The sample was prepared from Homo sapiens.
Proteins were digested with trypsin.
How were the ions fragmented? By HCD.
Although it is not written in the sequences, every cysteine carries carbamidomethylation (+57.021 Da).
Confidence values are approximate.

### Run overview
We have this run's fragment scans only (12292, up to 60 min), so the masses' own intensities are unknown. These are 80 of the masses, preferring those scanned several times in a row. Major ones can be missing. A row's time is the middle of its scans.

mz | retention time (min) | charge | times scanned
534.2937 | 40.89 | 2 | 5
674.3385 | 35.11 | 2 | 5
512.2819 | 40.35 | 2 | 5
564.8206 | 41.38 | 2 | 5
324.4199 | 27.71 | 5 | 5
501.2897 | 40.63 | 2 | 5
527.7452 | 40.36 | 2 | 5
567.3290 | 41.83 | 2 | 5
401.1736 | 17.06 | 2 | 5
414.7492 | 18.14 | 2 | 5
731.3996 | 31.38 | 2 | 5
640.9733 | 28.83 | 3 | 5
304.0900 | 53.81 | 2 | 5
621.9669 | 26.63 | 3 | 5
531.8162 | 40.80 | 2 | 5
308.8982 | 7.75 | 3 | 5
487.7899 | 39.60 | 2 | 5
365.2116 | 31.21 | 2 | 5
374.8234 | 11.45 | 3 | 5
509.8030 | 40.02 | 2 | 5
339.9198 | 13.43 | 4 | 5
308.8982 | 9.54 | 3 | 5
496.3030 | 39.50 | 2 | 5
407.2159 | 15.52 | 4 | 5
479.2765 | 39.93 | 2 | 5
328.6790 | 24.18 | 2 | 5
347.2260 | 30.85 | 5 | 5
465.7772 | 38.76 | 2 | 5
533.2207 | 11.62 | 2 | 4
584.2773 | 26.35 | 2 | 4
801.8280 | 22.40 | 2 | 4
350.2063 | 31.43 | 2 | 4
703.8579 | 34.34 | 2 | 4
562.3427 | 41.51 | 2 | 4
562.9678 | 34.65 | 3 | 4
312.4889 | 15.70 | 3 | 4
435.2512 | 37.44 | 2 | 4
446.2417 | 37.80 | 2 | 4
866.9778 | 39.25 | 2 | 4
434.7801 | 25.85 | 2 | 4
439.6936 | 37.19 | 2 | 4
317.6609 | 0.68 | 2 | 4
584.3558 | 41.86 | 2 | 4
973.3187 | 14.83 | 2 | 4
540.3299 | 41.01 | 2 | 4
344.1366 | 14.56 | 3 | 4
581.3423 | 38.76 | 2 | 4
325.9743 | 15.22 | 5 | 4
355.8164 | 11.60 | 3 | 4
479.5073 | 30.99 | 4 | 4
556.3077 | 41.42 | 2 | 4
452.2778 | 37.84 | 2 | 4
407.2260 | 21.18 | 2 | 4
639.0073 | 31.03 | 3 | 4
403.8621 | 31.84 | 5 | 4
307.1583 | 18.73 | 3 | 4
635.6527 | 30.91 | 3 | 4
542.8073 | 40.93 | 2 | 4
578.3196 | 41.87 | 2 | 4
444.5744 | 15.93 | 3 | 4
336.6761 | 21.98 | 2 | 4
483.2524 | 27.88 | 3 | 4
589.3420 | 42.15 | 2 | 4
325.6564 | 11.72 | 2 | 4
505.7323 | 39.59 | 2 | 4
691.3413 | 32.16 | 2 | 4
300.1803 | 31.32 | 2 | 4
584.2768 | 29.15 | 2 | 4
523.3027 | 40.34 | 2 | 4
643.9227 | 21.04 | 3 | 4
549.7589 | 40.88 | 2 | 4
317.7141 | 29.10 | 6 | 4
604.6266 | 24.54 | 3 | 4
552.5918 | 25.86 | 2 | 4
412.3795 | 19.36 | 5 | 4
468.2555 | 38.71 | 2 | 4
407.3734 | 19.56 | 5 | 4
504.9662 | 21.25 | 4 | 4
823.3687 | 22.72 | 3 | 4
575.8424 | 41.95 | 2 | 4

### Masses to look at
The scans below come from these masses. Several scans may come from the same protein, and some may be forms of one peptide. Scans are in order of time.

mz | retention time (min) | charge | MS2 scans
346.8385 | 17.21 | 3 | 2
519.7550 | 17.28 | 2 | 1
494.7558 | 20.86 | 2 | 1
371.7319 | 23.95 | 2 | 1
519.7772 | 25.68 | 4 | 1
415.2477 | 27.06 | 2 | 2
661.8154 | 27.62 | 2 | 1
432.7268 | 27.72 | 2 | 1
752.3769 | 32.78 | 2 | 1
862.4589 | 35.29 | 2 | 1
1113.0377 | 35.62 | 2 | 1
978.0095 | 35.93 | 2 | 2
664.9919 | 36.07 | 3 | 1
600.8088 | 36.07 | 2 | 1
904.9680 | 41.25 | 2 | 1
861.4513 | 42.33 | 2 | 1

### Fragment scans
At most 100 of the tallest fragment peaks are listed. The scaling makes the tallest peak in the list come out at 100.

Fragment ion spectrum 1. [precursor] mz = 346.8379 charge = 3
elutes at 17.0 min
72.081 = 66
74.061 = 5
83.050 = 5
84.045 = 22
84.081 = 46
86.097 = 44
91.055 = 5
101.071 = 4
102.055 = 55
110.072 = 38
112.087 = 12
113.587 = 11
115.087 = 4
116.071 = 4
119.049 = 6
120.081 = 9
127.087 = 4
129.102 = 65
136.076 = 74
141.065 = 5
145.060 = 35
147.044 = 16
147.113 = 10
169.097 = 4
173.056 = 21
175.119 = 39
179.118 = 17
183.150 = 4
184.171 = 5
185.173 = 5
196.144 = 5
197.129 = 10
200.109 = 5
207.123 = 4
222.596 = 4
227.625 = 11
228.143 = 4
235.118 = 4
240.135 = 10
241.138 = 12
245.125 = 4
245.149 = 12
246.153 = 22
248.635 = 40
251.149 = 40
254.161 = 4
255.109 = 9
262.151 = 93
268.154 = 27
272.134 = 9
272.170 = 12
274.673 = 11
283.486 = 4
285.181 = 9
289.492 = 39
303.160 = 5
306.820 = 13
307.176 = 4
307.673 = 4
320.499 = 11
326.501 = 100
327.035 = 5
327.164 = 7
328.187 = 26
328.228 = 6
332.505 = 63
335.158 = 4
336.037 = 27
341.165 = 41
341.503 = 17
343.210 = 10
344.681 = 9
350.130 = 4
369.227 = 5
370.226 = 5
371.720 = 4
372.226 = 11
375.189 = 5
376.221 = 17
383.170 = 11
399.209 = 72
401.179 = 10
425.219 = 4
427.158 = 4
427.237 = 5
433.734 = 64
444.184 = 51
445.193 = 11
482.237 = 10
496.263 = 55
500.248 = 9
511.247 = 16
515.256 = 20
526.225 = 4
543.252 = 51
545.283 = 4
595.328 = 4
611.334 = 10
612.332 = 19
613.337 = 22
Assignments: 175.119 [y1 +R]; 262.151 [y2 +S]; 399.209 [y3 +H]; 200.109 [y3++]; 496.263 [y4 +P]; 248.635 [y4++]; 595.328 [y5 +V]; 376.221 [y6++ +R]; 251.149 [y6+++]; 433.734 [y7++ +D]; 289.492 [y7+++]; 173.056 [b1 +[+43.0058]-E]; 444.184 [b3 +DR]; 222.596 [b3++]; 543.252 [b4 +V]; 245.125 [y2-NH3]; 425.219 [y7-NH3++]; 427.158 [b3-NH3]; 526.225 [b4-NH3]; 145.060 [a1]; 515.256 [a4]; 341.165 [precursor-NH3+++]; 72.081 [Imm-V]; 84.045 [Imm-E-H2O]; 102.055 [Imm-E]; 110.072 [Imm-H]; 112.087 [Imm-R-NH3]
Putative IDs:
* [+43.0058]-EDRVPHSR | 0.90
From: Fibronectin (FN1, P02751)

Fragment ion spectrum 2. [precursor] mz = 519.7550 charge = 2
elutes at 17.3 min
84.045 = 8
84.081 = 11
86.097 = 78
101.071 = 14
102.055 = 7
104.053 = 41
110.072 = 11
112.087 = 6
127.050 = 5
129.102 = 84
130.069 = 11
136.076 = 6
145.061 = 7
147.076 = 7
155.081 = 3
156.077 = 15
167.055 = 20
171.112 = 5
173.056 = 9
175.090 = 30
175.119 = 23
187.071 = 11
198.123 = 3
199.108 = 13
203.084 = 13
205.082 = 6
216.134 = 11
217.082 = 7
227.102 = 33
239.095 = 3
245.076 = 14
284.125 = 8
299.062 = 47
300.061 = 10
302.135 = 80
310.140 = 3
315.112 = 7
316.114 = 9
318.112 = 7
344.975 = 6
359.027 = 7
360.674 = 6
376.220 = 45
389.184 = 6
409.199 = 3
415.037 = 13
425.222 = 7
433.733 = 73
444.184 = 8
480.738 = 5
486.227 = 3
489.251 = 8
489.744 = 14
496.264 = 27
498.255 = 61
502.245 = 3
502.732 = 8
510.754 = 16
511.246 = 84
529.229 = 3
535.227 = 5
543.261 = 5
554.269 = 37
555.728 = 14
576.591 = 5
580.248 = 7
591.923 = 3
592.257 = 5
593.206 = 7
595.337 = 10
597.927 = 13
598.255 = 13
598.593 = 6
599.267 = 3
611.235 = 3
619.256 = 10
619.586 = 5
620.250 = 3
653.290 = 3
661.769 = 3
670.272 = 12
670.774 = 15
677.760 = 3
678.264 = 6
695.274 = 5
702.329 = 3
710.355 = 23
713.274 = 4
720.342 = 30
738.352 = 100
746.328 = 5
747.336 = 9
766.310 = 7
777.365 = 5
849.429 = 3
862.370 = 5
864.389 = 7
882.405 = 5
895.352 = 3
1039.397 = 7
Assignments: 175.119 [y1 +R]; 496.264 [y4 +PHS]; 595.337 [y5 +V]; 376.220 [y6++ +R]; 433.733 [y7++ +D]; 173.056 [b1 +[+43.0058]-E]; 444.184 [b3 +DR]; 777.365 [b6 +VPH]; 389.184 [b6++]; 864.389 [b7 +S]; 849.429 [y7-NH3]; 425.222 [y7-NH3++]; 145.061 [a1]; 510.754 [precursor-H2O++]; 511.246 [precursor-NH3++]; 84.045 [Imm-E-H2O]; 102.055 [Imm-E]; 110.072 [Imm-H]; 112.087 [Imm-R-NH3]
Putative IDs:
* [+43.0058]-EDRVPHSR | 0.40
* something else | 0.60
From: Fibronectin (FN1, P02751), if the peptide is right

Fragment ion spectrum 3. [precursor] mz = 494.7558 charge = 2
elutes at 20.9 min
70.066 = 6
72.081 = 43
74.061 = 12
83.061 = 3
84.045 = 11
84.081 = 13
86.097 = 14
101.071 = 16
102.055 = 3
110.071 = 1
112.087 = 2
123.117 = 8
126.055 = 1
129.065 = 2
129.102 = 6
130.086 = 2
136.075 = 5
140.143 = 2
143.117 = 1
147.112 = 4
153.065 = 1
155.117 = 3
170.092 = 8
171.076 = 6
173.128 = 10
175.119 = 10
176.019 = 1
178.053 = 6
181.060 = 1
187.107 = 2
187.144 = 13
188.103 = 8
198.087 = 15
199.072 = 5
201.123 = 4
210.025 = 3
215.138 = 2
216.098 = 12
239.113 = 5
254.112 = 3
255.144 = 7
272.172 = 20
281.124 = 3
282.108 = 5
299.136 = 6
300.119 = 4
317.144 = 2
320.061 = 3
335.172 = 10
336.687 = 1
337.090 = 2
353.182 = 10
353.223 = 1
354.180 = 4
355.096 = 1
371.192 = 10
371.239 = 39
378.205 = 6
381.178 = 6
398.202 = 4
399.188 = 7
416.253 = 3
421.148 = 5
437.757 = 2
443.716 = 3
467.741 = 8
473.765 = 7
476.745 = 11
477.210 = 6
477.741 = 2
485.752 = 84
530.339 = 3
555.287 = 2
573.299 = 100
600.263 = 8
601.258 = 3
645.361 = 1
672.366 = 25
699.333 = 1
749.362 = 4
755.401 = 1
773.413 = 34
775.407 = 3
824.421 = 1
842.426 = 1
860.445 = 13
Assignments: 175.119 [y1 +R]; 272.172 [y2 +P]; 371.239 [y3 +V]; 573.299 [y5 +SD]; 672.366 [y6 +V]; 336.687 [y6++]; 773.413 [y7 +T]; 860.445 [y8 +S]; 216.098 [b2 +QS]; 317.144 [b3 +T]; 255.144 [y2-NH3]; 555.287 [y5-H2O]; 755.401 [y7-H2O]; 378.205 [y7-H2O++]; 198.087 [b2-H2O]; 199.072 [b2-NH3]; 299.136 [b3-H2O]; 300.119 [b3-NH3]; 398.202 [b4-H2O]; 399.188 [b4-NH3]; 600.263 [b6-H2O]; 699.333 [b7-H2O]; 101.071 [a1]; 188.103 [a2]; 485.752 [precursor-H2O++]; 173.128 [internal TV-CO]; 187.107 [internal VS]; 201.123 [internal TV]; 70.066 [Imm-P]; 72.081 [Imm-V]; 74.061 [Imm-T]; 84.045 [Imm-Q-NH3]; 112.087 [Imm-R-NH3]
Putative IDs:
* QSTVSDVPR | 0.99
From: Fibronectin (FN1, P02751)

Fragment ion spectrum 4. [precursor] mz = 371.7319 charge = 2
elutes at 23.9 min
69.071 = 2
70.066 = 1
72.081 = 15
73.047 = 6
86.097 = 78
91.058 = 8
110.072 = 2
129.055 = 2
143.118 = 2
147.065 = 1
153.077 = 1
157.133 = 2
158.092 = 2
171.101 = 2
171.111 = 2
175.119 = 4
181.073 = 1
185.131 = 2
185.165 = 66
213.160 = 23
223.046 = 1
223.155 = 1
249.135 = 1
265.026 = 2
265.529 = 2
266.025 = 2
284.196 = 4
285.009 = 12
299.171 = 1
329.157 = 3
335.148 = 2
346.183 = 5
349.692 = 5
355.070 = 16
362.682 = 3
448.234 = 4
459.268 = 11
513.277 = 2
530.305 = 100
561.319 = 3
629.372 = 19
Assignments: 175.119 [y1 +R]; 346.183 [y3 +NG]; 459.268 [y4 +L]; 530.305 [y5 +A]; 629.372 [y6 +V]; 213.160 [b2 +IV]; 284.196 [b3 +A]; 158.092 [y1-NH3]; 329.157 [y3-NH3]; 513.277 [y5-NH3]; 185.165 [a2]; 143.118 [internal VA-CO]; 171.111 [internal VA]; 299.171 [internal ALN]; 72.081 [Imm-V]; 86.097 [Imm-L/I]
Putative IDs:
* IVALNGR | 0.98
From: Fibronectin (FN1, P02751)

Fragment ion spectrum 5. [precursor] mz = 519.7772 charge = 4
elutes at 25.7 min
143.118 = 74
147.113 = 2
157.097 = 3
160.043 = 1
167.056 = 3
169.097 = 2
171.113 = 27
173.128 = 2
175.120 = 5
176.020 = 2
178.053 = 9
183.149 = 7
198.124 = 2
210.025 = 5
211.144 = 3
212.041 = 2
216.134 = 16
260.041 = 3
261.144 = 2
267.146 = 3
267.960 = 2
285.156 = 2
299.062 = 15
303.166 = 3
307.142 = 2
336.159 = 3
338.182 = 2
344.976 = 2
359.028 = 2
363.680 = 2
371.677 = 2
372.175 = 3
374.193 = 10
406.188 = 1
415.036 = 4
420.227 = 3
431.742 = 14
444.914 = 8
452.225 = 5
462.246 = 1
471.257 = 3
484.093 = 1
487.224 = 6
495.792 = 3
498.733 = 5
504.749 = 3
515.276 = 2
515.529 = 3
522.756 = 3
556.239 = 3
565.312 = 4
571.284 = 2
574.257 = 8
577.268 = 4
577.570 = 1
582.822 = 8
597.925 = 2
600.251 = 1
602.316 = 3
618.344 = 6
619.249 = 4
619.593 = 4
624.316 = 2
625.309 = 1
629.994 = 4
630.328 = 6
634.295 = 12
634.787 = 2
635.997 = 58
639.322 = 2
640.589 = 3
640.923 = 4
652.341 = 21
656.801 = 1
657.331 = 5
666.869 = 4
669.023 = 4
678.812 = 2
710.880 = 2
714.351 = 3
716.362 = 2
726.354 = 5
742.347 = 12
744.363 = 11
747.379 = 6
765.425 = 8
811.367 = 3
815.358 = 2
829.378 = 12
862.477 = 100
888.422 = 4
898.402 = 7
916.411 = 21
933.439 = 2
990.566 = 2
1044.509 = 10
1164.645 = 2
Assignments: 175.120 [y1 +R]; 338.182 [y2 +Y]; 452.225 [y3 +N]; 565.312 [y4 +I]; 652.341 [y5 +S]; 765.425 [y6 +I]; 862.477 [y7 +P]; 431.742 [y7++]; 990.566 [y8 +K]; 495.792 [y8++]; 1164.645 [y10 +SS]; 582.822 [y10++]; 618.344 [y11++ +A]; 666.869 [y12++ +P]; 444.914 [y12+++]; 602.316 [y17+++]; 635.997 [y18+++ +T]; 669.023 [y19+++ +V]; 171.113 [b2 +AV]; 657.331 [b7]; 744.363 [b8 +S]; 639.322 [b7-H2O]; 726.354 [b8-H2O]; 363.680 [b8-H2O++]; 143.118 [a2]; 515.276 [precursor-H2O++++]; 169.097 [internal PA]; 183.149 [internal PI-CO]; 198.124 [internal SK-H2O]; 211.144 [internal PI]; 216.134 [internal SK]; 285.156 [internal SSK-H2O]; 303.166 [internal SSK]; 471.257 [internal PASSK]; 515.529 [precursor-H2O++++ M+1]
Putative IDs:
* AVTGRGDSPASSKPISINYR | 0.99
From: Fibronectin (FN1, P02751)

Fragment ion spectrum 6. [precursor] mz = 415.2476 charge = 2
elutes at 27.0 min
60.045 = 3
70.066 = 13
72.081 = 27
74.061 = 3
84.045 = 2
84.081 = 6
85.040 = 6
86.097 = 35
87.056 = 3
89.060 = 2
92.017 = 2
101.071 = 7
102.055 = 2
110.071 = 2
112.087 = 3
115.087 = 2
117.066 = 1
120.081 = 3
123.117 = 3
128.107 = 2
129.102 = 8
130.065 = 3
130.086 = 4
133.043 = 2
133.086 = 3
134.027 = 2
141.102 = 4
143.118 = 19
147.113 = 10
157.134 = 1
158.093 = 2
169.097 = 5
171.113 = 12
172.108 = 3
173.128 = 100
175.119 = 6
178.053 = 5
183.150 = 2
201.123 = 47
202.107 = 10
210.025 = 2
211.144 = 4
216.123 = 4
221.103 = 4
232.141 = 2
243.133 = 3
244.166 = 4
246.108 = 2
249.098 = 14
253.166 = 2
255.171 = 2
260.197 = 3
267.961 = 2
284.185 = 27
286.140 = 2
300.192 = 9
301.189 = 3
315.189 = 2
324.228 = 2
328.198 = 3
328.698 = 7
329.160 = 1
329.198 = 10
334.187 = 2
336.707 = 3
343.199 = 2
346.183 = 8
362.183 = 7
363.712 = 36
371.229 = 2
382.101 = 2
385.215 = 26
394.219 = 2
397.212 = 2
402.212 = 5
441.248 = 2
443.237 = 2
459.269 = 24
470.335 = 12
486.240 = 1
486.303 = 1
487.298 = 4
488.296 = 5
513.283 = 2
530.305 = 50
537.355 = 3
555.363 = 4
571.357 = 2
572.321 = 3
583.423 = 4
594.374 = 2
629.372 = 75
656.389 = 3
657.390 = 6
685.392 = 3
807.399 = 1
Relative to scan 4, the neutral mass is about 87.03 Da heavier. Recurring here: that scan's y1, y3, y4, y5 and y6. Shifted by that mass: that scan's b2 to 300.192 (b3 here), b3 to 371.229 (b4 here).
Assignments: 175.119 [y1 +R]; 232.141 [y2 +G]; 346.183 [y3 +N]; 459.269 [y4 +L]; 530.305 [y5 +A]; 629.372 [y6 +V]; 315.189 [y6++]; 201.123 [b2 +SI]; 300.192 [b3 +V]; 371.229 [b4 +A]; 158.093 [y1-NH3]; 329.160 [y3-NH3]; 513.283 [y5-NH3]; 60.045 [a1]; 173.128 [a2]; 143.118 [internal VA-CO]; 171.113 [internal VA]; 72.081 [Imm-V]; 86.097 [Imm-L/I]; 87.056 [Imm-N]; 112.087 [Imm-R-NH3]
Putative IDs:
* SIVALNGR | 0.99
From: Fibronectin (FN1, P02751)

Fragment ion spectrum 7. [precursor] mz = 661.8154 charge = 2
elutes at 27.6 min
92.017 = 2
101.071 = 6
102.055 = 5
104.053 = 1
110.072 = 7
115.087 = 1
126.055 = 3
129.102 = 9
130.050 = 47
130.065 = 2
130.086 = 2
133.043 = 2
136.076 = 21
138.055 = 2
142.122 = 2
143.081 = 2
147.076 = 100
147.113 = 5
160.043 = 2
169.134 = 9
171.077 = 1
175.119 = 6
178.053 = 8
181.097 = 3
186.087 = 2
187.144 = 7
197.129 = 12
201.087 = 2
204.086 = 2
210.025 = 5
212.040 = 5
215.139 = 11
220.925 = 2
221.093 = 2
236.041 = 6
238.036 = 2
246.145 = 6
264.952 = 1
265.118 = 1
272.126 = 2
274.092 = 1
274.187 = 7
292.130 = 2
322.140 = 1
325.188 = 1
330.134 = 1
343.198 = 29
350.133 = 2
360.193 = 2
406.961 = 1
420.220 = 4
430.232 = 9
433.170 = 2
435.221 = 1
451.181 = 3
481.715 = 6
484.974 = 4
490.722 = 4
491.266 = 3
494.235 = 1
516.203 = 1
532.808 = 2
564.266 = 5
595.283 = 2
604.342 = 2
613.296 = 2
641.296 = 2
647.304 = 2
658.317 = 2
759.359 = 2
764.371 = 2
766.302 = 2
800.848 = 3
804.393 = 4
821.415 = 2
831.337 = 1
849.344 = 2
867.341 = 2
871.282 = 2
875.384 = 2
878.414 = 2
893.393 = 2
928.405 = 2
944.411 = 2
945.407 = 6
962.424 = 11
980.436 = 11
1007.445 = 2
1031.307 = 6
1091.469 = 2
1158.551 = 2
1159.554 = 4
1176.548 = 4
Assignments: 147.076 [y1 +Q]; 246.145 [y2 +V]; 343.198 [y3 +P]; 430.232 [y4 +S]; 658.317 [y7 +GGN]; 759.359 [y8 +T]; 215.139 [b2 +IT]; 435.221 [b4 +YG]; 564.266 [b5 +E]; 893.393 [b9]; 980.436 [b10 +S]; 1176.548 [b12 +PV]; 130.050 [y1-NH3]; 325.188 [y3-H2O]; 641.296 [y7-NH3]; 928.405 [y10-NH3]; 1091.469 [y11-NH3]; 197.129 [b2-H2O]; 360.193 [b3-H2O]; 647.304 [b6-H2O]; 875.384 [b9-H2O]; 962.424 [b10-H2O]; 1158.551 [b12-H2O]; 187.144 [a2]; 221.093 [internal YG]; 265.118 [internal TY]; 322.140 [internal TYG]; 350.133 [internal YGE]; 451.181 [internal TYGE]; 101.071 [Imm-Q]; 102.055 [Imm-E]; 136.076 [Imm-Y]
Putative IDs:
* ITYGETGGNSPVQ | 0.99
From: Fibronectin (FN1, P02751)

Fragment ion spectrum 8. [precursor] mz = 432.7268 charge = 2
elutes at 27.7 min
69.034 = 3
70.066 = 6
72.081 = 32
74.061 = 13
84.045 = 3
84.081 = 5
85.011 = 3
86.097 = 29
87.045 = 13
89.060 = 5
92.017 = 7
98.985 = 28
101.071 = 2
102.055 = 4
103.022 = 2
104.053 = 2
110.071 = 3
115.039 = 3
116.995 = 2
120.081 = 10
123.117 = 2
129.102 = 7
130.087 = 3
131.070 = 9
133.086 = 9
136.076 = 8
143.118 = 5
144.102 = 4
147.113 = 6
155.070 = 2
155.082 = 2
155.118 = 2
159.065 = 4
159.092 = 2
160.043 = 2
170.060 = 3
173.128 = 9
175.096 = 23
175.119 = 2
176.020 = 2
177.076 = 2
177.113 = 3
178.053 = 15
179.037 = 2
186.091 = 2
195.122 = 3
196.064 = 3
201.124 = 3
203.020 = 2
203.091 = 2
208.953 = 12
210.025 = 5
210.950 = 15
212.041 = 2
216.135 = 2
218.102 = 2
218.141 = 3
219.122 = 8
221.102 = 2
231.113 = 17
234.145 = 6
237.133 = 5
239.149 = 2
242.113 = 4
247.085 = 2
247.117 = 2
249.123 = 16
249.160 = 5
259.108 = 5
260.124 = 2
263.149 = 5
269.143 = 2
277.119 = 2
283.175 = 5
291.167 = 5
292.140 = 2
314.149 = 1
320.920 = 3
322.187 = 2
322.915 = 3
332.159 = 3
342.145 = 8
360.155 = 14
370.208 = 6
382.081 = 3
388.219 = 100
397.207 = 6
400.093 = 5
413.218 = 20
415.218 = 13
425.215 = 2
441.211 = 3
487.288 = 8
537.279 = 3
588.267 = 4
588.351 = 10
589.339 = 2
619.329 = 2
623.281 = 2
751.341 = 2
Assignments: 147.113 [y1 +K]; 234.145 [y2 +S]; 291.167 [y3 +G]; 388.219 [y4 +P]; 487.288 [y5 +V]; 277.119 [b2 +EF]; 129.102 [y1-H2O]; 130.087 [y1-NH3]; 216.135 [y2-H2O]; 370.208 [y4-H2O]; 259.108 [b2-H2O]; 360.155 [b3-H2O]; 102.055 [a1]; 249.123 [a2]; 242.113 [internal PGS]; 70.066 [Imm-P]; 72.081 [Imm-V]; 74.061 [Imm-T]; 84.045 [Imm-E-H2O]; 84.081 [Imm-K-NH3]; 120.081 [Imm-F]
Putative IDs:
* EFTVPGSK | 0.99
From: Fibronectin (FN1, P02751)

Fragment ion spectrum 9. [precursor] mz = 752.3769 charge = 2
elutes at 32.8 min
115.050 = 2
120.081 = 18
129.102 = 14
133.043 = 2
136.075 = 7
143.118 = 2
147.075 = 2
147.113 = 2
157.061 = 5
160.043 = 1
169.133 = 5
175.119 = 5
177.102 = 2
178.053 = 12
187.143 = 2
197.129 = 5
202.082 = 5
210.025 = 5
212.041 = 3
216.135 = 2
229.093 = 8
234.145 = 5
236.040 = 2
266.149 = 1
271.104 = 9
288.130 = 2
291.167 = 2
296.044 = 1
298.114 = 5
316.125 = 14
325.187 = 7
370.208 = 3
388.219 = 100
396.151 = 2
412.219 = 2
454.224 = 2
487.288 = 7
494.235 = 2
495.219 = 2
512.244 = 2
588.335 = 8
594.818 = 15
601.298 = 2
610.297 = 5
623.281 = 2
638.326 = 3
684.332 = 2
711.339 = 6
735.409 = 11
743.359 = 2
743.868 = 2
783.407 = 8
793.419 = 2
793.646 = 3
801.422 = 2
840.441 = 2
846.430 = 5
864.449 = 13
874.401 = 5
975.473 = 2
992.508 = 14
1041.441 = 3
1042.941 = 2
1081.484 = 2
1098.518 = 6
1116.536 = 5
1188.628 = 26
Relative to scan 8, the neutral mass is about 639.30 Da heavier. Shared peaks include scan 8's y1, y2, y3, y4 and y5.
Assignments: 147.113 [y1 +K]; 234.145 [y2 +S]; 291.167 [y3 +G]; 388.219 [y4 +P]; 487.288 [y5 +V]; 588.335 [y6 +T]; 735.409 [y7 +F]; 864.449 [y8 +E]; 992.508 [y9 +Q]; 1188.628 [y11 +PV]; 594.818 [y11++]; 638.326 [y12++ +S]; 115.050 [b2 +GG]; 229.093 [b3 +N]; 316.125 [b4 +S]; 512.244 [b6 +PV]; 1116.536 [b11]; 129.102 [y1-H2O]; 216.135 [y2-H2O]; 370.208 [y4-H2O]; 846.430 [y8-H2O]; 975.473 [y9-NH3]; 298.114 [b4-H2O]; 396.151 [b5-NH3]; 494.235 [b6-H2O]; 495.219 [b6-NH3]; 623.281 [b7-NH3]; 1098.518 [b11-H2O]; 288.130 [a4]; 743.868 [precursor-NH3++]; 169.133 [internal PV-CO]; 197.129 [internal PV]; 202.082 [internal NS]; 325.187 [internal PVQ]; 412.219 [internal SPVQ]; 601.298 [internal PVQEF]; 120.081 [Imm-F]
Putative IDs:
* GGNSPVQEFTVPGSK | 0.99
From: Fibronectin (FN1, P02751)

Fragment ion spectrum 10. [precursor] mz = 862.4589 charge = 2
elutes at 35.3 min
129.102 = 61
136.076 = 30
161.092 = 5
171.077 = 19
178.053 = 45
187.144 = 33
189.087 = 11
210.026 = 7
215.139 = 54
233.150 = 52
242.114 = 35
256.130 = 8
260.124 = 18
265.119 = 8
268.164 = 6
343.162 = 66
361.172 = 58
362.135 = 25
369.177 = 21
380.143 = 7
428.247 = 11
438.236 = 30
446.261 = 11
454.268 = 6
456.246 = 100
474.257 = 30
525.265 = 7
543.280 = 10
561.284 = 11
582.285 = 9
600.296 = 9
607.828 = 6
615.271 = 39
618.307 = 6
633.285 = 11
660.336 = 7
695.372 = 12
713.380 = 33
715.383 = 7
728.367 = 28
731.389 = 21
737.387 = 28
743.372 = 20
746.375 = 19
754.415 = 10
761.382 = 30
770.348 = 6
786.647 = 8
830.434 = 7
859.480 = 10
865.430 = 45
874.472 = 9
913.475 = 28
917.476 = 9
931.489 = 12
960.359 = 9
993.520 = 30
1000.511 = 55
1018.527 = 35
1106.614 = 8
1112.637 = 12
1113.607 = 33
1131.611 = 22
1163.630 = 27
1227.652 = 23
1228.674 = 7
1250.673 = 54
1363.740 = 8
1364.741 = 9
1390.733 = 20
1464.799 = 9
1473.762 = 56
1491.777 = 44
Assignments: 233.150 [y2 +IT]; 865.430 [y8]; 993.520 [y9 +K]; 1106.614 [y10 +L]; 1163.630 [y11 +G]; 1250.673 [y12 +S]; 1363.740 [y13 +I]; 1464.799 [y14 +T]; 189.087 [b2 +ST]; 260.124 [b3 +A]; 361.172 [b4 +T]; 474.257 [b5 +I]; 561.284 [b6 +S]; 618.307 [b7 +G]; 731.389 [b8 +L]; 859.480 [b9 +K]; 1112.637 [b12 +PGV]; 1227.652 [b13 +D]; 1390.733 [b14 +Y]; 1491.777 [b15 +T]; 746.375 [b15++]; 215.139 [y2-H2O]; 171.077 [b2-H2O]; 242.114 [b3-H2O]; 343.162 [b4-H2O]; 456.246 [b5-H2O]; 543.280 [b6-H2O]; 600.296 [b7-H2O]; 713.380 [b8-H2O]; 1473.762 [b15-H2O]; 737.387 [b15-H2O++]; 161.092 [a2]; 446.261 [a5]; 265.119 [internal YT]; 362.135 [internal DYT-H2O]; 369.177 [internal PGVD]; 380.143 [internal DYT]; 633.285 [internal PGVDYT]; 136.076 [Imm-Y]; 1364.741 [y13 M+1]
Putative IDs:
* STATISGLKPGVDYTIT | 0.99
From: Fibronectin (FN1, P02751)

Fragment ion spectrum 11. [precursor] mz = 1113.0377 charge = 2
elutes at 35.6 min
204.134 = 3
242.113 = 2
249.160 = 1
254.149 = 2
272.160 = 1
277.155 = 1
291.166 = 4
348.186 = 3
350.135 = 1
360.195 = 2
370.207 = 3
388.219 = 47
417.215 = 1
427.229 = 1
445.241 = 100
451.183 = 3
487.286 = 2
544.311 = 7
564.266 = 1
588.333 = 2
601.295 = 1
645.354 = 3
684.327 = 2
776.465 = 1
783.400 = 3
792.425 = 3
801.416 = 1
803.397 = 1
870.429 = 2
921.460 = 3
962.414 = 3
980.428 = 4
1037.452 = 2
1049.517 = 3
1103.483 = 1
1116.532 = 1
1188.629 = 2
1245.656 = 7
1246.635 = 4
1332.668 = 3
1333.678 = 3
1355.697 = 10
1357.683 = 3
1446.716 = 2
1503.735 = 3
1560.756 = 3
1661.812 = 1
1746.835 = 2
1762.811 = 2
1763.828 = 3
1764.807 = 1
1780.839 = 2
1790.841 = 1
Assignments: nothing assigned
Putative IDs: no confident match

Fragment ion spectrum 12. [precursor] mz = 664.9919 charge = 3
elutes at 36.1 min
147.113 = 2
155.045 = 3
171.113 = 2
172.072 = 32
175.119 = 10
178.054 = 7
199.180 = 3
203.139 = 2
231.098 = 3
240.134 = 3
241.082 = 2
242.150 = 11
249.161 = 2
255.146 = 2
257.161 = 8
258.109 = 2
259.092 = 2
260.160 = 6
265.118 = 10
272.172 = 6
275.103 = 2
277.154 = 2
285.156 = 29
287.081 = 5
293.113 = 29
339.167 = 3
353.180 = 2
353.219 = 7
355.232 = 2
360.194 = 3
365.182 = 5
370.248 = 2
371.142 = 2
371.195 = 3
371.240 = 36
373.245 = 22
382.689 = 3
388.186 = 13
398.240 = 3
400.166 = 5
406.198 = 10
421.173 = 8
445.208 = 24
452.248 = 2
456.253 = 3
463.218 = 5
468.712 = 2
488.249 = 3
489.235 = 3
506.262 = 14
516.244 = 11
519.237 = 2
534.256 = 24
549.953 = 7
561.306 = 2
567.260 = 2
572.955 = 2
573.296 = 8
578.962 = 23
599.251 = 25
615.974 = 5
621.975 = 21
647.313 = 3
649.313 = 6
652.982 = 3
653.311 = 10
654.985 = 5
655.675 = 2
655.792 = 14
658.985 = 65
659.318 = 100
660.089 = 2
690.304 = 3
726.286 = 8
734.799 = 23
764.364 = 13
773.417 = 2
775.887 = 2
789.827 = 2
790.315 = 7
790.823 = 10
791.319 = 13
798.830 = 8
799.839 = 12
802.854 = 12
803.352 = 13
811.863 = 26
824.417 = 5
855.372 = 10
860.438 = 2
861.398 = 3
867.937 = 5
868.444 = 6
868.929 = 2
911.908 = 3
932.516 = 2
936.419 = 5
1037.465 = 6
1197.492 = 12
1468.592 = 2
Assignments: nothing assigned
Putative IDs: unknown

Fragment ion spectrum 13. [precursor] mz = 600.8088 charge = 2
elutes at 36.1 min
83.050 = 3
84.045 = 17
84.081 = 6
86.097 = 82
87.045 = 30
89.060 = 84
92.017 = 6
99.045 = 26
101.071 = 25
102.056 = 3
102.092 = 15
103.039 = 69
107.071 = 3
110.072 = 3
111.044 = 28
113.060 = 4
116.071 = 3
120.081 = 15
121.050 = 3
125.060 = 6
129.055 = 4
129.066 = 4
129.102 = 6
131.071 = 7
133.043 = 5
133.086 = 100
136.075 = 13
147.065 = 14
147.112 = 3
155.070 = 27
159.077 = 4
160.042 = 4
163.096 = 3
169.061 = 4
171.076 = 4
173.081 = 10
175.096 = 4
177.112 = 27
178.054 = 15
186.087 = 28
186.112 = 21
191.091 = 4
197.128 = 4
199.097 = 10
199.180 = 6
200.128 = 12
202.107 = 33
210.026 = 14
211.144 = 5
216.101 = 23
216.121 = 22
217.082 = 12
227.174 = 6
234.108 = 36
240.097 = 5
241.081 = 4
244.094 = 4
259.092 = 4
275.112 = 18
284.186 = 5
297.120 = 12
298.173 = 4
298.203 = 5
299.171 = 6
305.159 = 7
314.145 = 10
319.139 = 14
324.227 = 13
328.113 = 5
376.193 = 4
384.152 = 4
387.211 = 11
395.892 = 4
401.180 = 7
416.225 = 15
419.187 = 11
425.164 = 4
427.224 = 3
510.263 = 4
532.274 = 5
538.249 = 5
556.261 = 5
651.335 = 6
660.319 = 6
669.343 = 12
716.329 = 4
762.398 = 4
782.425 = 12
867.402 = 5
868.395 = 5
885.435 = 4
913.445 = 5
Assignments: 234.108 [y2 +QS]; 419.187 [y4 +GQ]; 532.274 [y5 +I]; 259.092 [b2 +EE]; 556.261 [b5 +SPL]; 669.343 [b6 +L]; 782.425 [b7 +I]; 216.101 [y2-H2O]; 217.082 [y2-NH3]; 401.180 [y4-H2O]; 241.081 [b2-H2O]; 328.113 [b3-H2O]; 425.164 [b4-H2O]; 538.249 [b5-H2O]; 651.335 [b6-H2O]; 102.056 [a1]; 84.045 [Imm-E-H2O]; 86.097 [Imm-L/I]; 101.071 [Imm-Q]
Putative IDs:
* EESPLLIGQQS | 0.99
From: Fibronectin (FN1, P02751)

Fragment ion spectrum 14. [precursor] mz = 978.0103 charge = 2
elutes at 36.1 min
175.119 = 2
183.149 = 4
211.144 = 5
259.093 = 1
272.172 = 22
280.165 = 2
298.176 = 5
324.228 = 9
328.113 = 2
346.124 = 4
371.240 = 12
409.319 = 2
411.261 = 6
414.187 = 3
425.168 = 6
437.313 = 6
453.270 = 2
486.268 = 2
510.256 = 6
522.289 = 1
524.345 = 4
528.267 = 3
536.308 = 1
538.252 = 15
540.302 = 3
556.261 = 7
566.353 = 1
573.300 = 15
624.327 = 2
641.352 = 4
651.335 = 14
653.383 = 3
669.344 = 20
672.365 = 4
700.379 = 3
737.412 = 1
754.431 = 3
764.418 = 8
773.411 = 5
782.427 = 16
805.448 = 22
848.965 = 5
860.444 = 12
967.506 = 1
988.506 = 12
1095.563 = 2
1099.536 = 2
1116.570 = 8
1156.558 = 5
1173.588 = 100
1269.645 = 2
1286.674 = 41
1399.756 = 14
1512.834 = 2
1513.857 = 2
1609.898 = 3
Compared with scan 13, this peptide measures about 754.40 Da heavier. The peaks in common include that scan's b2, b5, b6 and b7. Moved by the same mass: scan 13's y2 to 988.506 (y9 here), y4 to 1173.588 (y11 here), y5 to 1286.674 (y12 here).
Assignments: 175.119 [y1 +R]; 272.172 [y2 +P]; 371.240 [y3 +V]; 486.268 [y4 +D]; 573.300 [y5 +S]; 672.365 [y6 +V]; 773.411 [y7 +T]; 860.444 [y8 +S]; 988.506 [y9 +Q]; 1116.570 [y10 +Q]; 1173.588 [y11 +G]; 1286.674 [y12 +I]; 1399.756 [y13 +L]; 700.379 [y13++]; 1512.834 [y14 +L]; 1609.898 [y15 +P]; 805.448 [y15++]; 848.965 [y16++ +S]; 259.093 [b2 +EE]; 346.124 [b3 +S]; 556.261 [b5 +PL]; 669.344 [b6 +L]; 782.427 [b7 +I]; 967.506 [b9 +GQ]; 1095.563 [b10 +Q]; 1099.536 [y10-NH3]; 1156.558 [y11-NH3]; 1269.645 [y12-NH3]; 328.113 [b3-H2O]; 425.168 [b4-H2O]; 538.252 [b5-H2O]; 651.335 [b6-H2O]; 764.418 [b7-H2O]; 528.267 [a5]; 641.352 [a6]; 754.431 [a7]; 183.149 [internal PL-CO]; 211.144 [internal PL]; 280.165 [internal SPL-H2O]; 298.176 [internal SPL]; 324.228 [internal PLL]; 411.261 [internal SPLL]; 437.313 [internal PLLI]
Putative IDs:
* EESPLLIGQQSTVSDVPR | 0.99
From: Fibronectin (FN1, P02751)

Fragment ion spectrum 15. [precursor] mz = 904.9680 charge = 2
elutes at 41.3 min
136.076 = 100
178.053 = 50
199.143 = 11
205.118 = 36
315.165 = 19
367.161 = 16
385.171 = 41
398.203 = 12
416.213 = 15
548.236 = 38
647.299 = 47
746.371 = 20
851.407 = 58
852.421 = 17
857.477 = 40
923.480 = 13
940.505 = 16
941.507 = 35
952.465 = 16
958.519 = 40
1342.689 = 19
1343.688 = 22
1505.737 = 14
Assignments: 205.118 [y2 +VS]; 851.407 [y8]; 952.465 [y9 +T]; 315.165 [b3 +NSI]; 416.213 [b4 +T]; 857.477 [b8]; 958.519 [b9 +T]; 1342.689 [b13]; 1505.737 [b14 +Y]; 398.203 [b4-H2O]; 940.505 [b9-H2O]; 941.507 [b9-NH3]; 199.143 [internal VV]; 385.171 [internal PGTE]; 548.236 [internal PGTEY]; 647.299 [internal PGTEYV]; 136.076 [Imm-Y]; 1343.688 [b13 M+1]
Putative IDs:
* NSITLTNLTPGTEYVVS | 0.90
From: Fibronectin (FN1, P02751)

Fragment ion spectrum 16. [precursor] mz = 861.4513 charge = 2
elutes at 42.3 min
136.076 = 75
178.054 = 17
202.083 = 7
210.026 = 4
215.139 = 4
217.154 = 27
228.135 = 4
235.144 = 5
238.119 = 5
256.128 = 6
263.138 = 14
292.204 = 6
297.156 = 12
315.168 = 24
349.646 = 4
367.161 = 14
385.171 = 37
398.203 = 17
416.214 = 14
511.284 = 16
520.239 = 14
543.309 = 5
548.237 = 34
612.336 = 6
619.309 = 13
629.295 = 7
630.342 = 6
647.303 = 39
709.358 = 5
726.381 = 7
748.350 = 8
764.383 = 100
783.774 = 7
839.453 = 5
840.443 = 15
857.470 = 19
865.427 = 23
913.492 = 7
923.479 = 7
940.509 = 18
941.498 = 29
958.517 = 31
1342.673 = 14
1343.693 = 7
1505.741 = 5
Against scan 15, this peptide measures about 87.03 Da lighter. Recurring here: that scan's b3, b4, b8, b9, b13 and b14. Moved by the same mass: that scan's y8 to 764.383 (y7 here), y9 to 865.427 (y8 here).
Assignments: 217.154 [y2 +VV]; 764.383 [y7]; 865.427 [y8 +T]; 202.083 [b2 +NS]; 315.168 [b3 +I]; 416.214 [b4 +T]; 630.342 [b6 +LT]; 857.470 [b8 +NL]; 958.517 [b9 +T]; 1342.673 [b13]; 1505.741 [b14 +Y]; 297.156 [b3-H2O]; 398.203 [b4-H2O]; 511.284 [b5-H2O]; 612.336 [b6-H2O]; 726.381 [b7-H2O]; 839.453 [b8-H2O]; 840.443 [b8-NH3]; 940.509 [b9-H2O]; 941.498 [b9-NH3]; 215.139 [internal IT]; 228.135 [internal NL]; 235.144 [internal YV-CO]; 238.119 [internal TPG-H2O]; 256.128 [internal TPG]; 263.138 [internal YV]; 385.171 [internal PGTE]; 548.237 [internal PGTEY]; 647.303 [internal PGTEYV]; 136.076 [Imm-Y]
Putative IDs:
* NSITLTNLTPGTEYVV | 0.99
From: Fibronectin (FN1, P02751)

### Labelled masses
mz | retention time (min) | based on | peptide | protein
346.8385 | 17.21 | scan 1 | [+43.0058]-EDRVPHSR | FN1
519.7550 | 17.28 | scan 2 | [+43.0058]-EDRVPHSR (only a guess) | FN1, if the peptide is right
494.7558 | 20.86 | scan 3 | QSTVSDVPR | FN1
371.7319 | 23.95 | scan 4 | IVALNGR | FN1
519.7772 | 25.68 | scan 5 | AVTGRGDSPASSKPISINYR | FN1
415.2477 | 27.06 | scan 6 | SIVALNGR | FN1
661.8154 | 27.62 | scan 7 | ITYGETGGNSPVQ | FN1
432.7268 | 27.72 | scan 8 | EFTVPGSK | FN1
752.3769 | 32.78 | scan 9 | GGNSPVQEFTVPGSK | FN1
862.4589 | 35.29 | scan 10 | STATISGLKPGVDYTIT | FN1
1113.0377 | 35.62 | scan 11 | unknown | -
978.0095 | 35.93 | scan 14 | EESPLLIGQQSTVSDVPR | FN1
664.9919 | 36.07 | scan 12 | unknown | -
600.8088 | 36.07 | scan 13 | EESPLLIGQQS | FN1
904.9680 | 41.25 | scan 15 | NSITLTNLTPGTEYVVS | FN1
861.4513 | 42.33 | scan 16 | NSITLTNLTPGTEYVV | FN1

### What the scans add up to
- Scans 1, 3, 4, 5, 6, 7, 8, 9, 10, 13, 14, 15 and 16: 13 peptides of Fibronectin (FN1, P02751). These scans cover residues 1494-1543, 1571-1608 and 1611-1630 of its 2477 residues. Scan 2 may belong here too.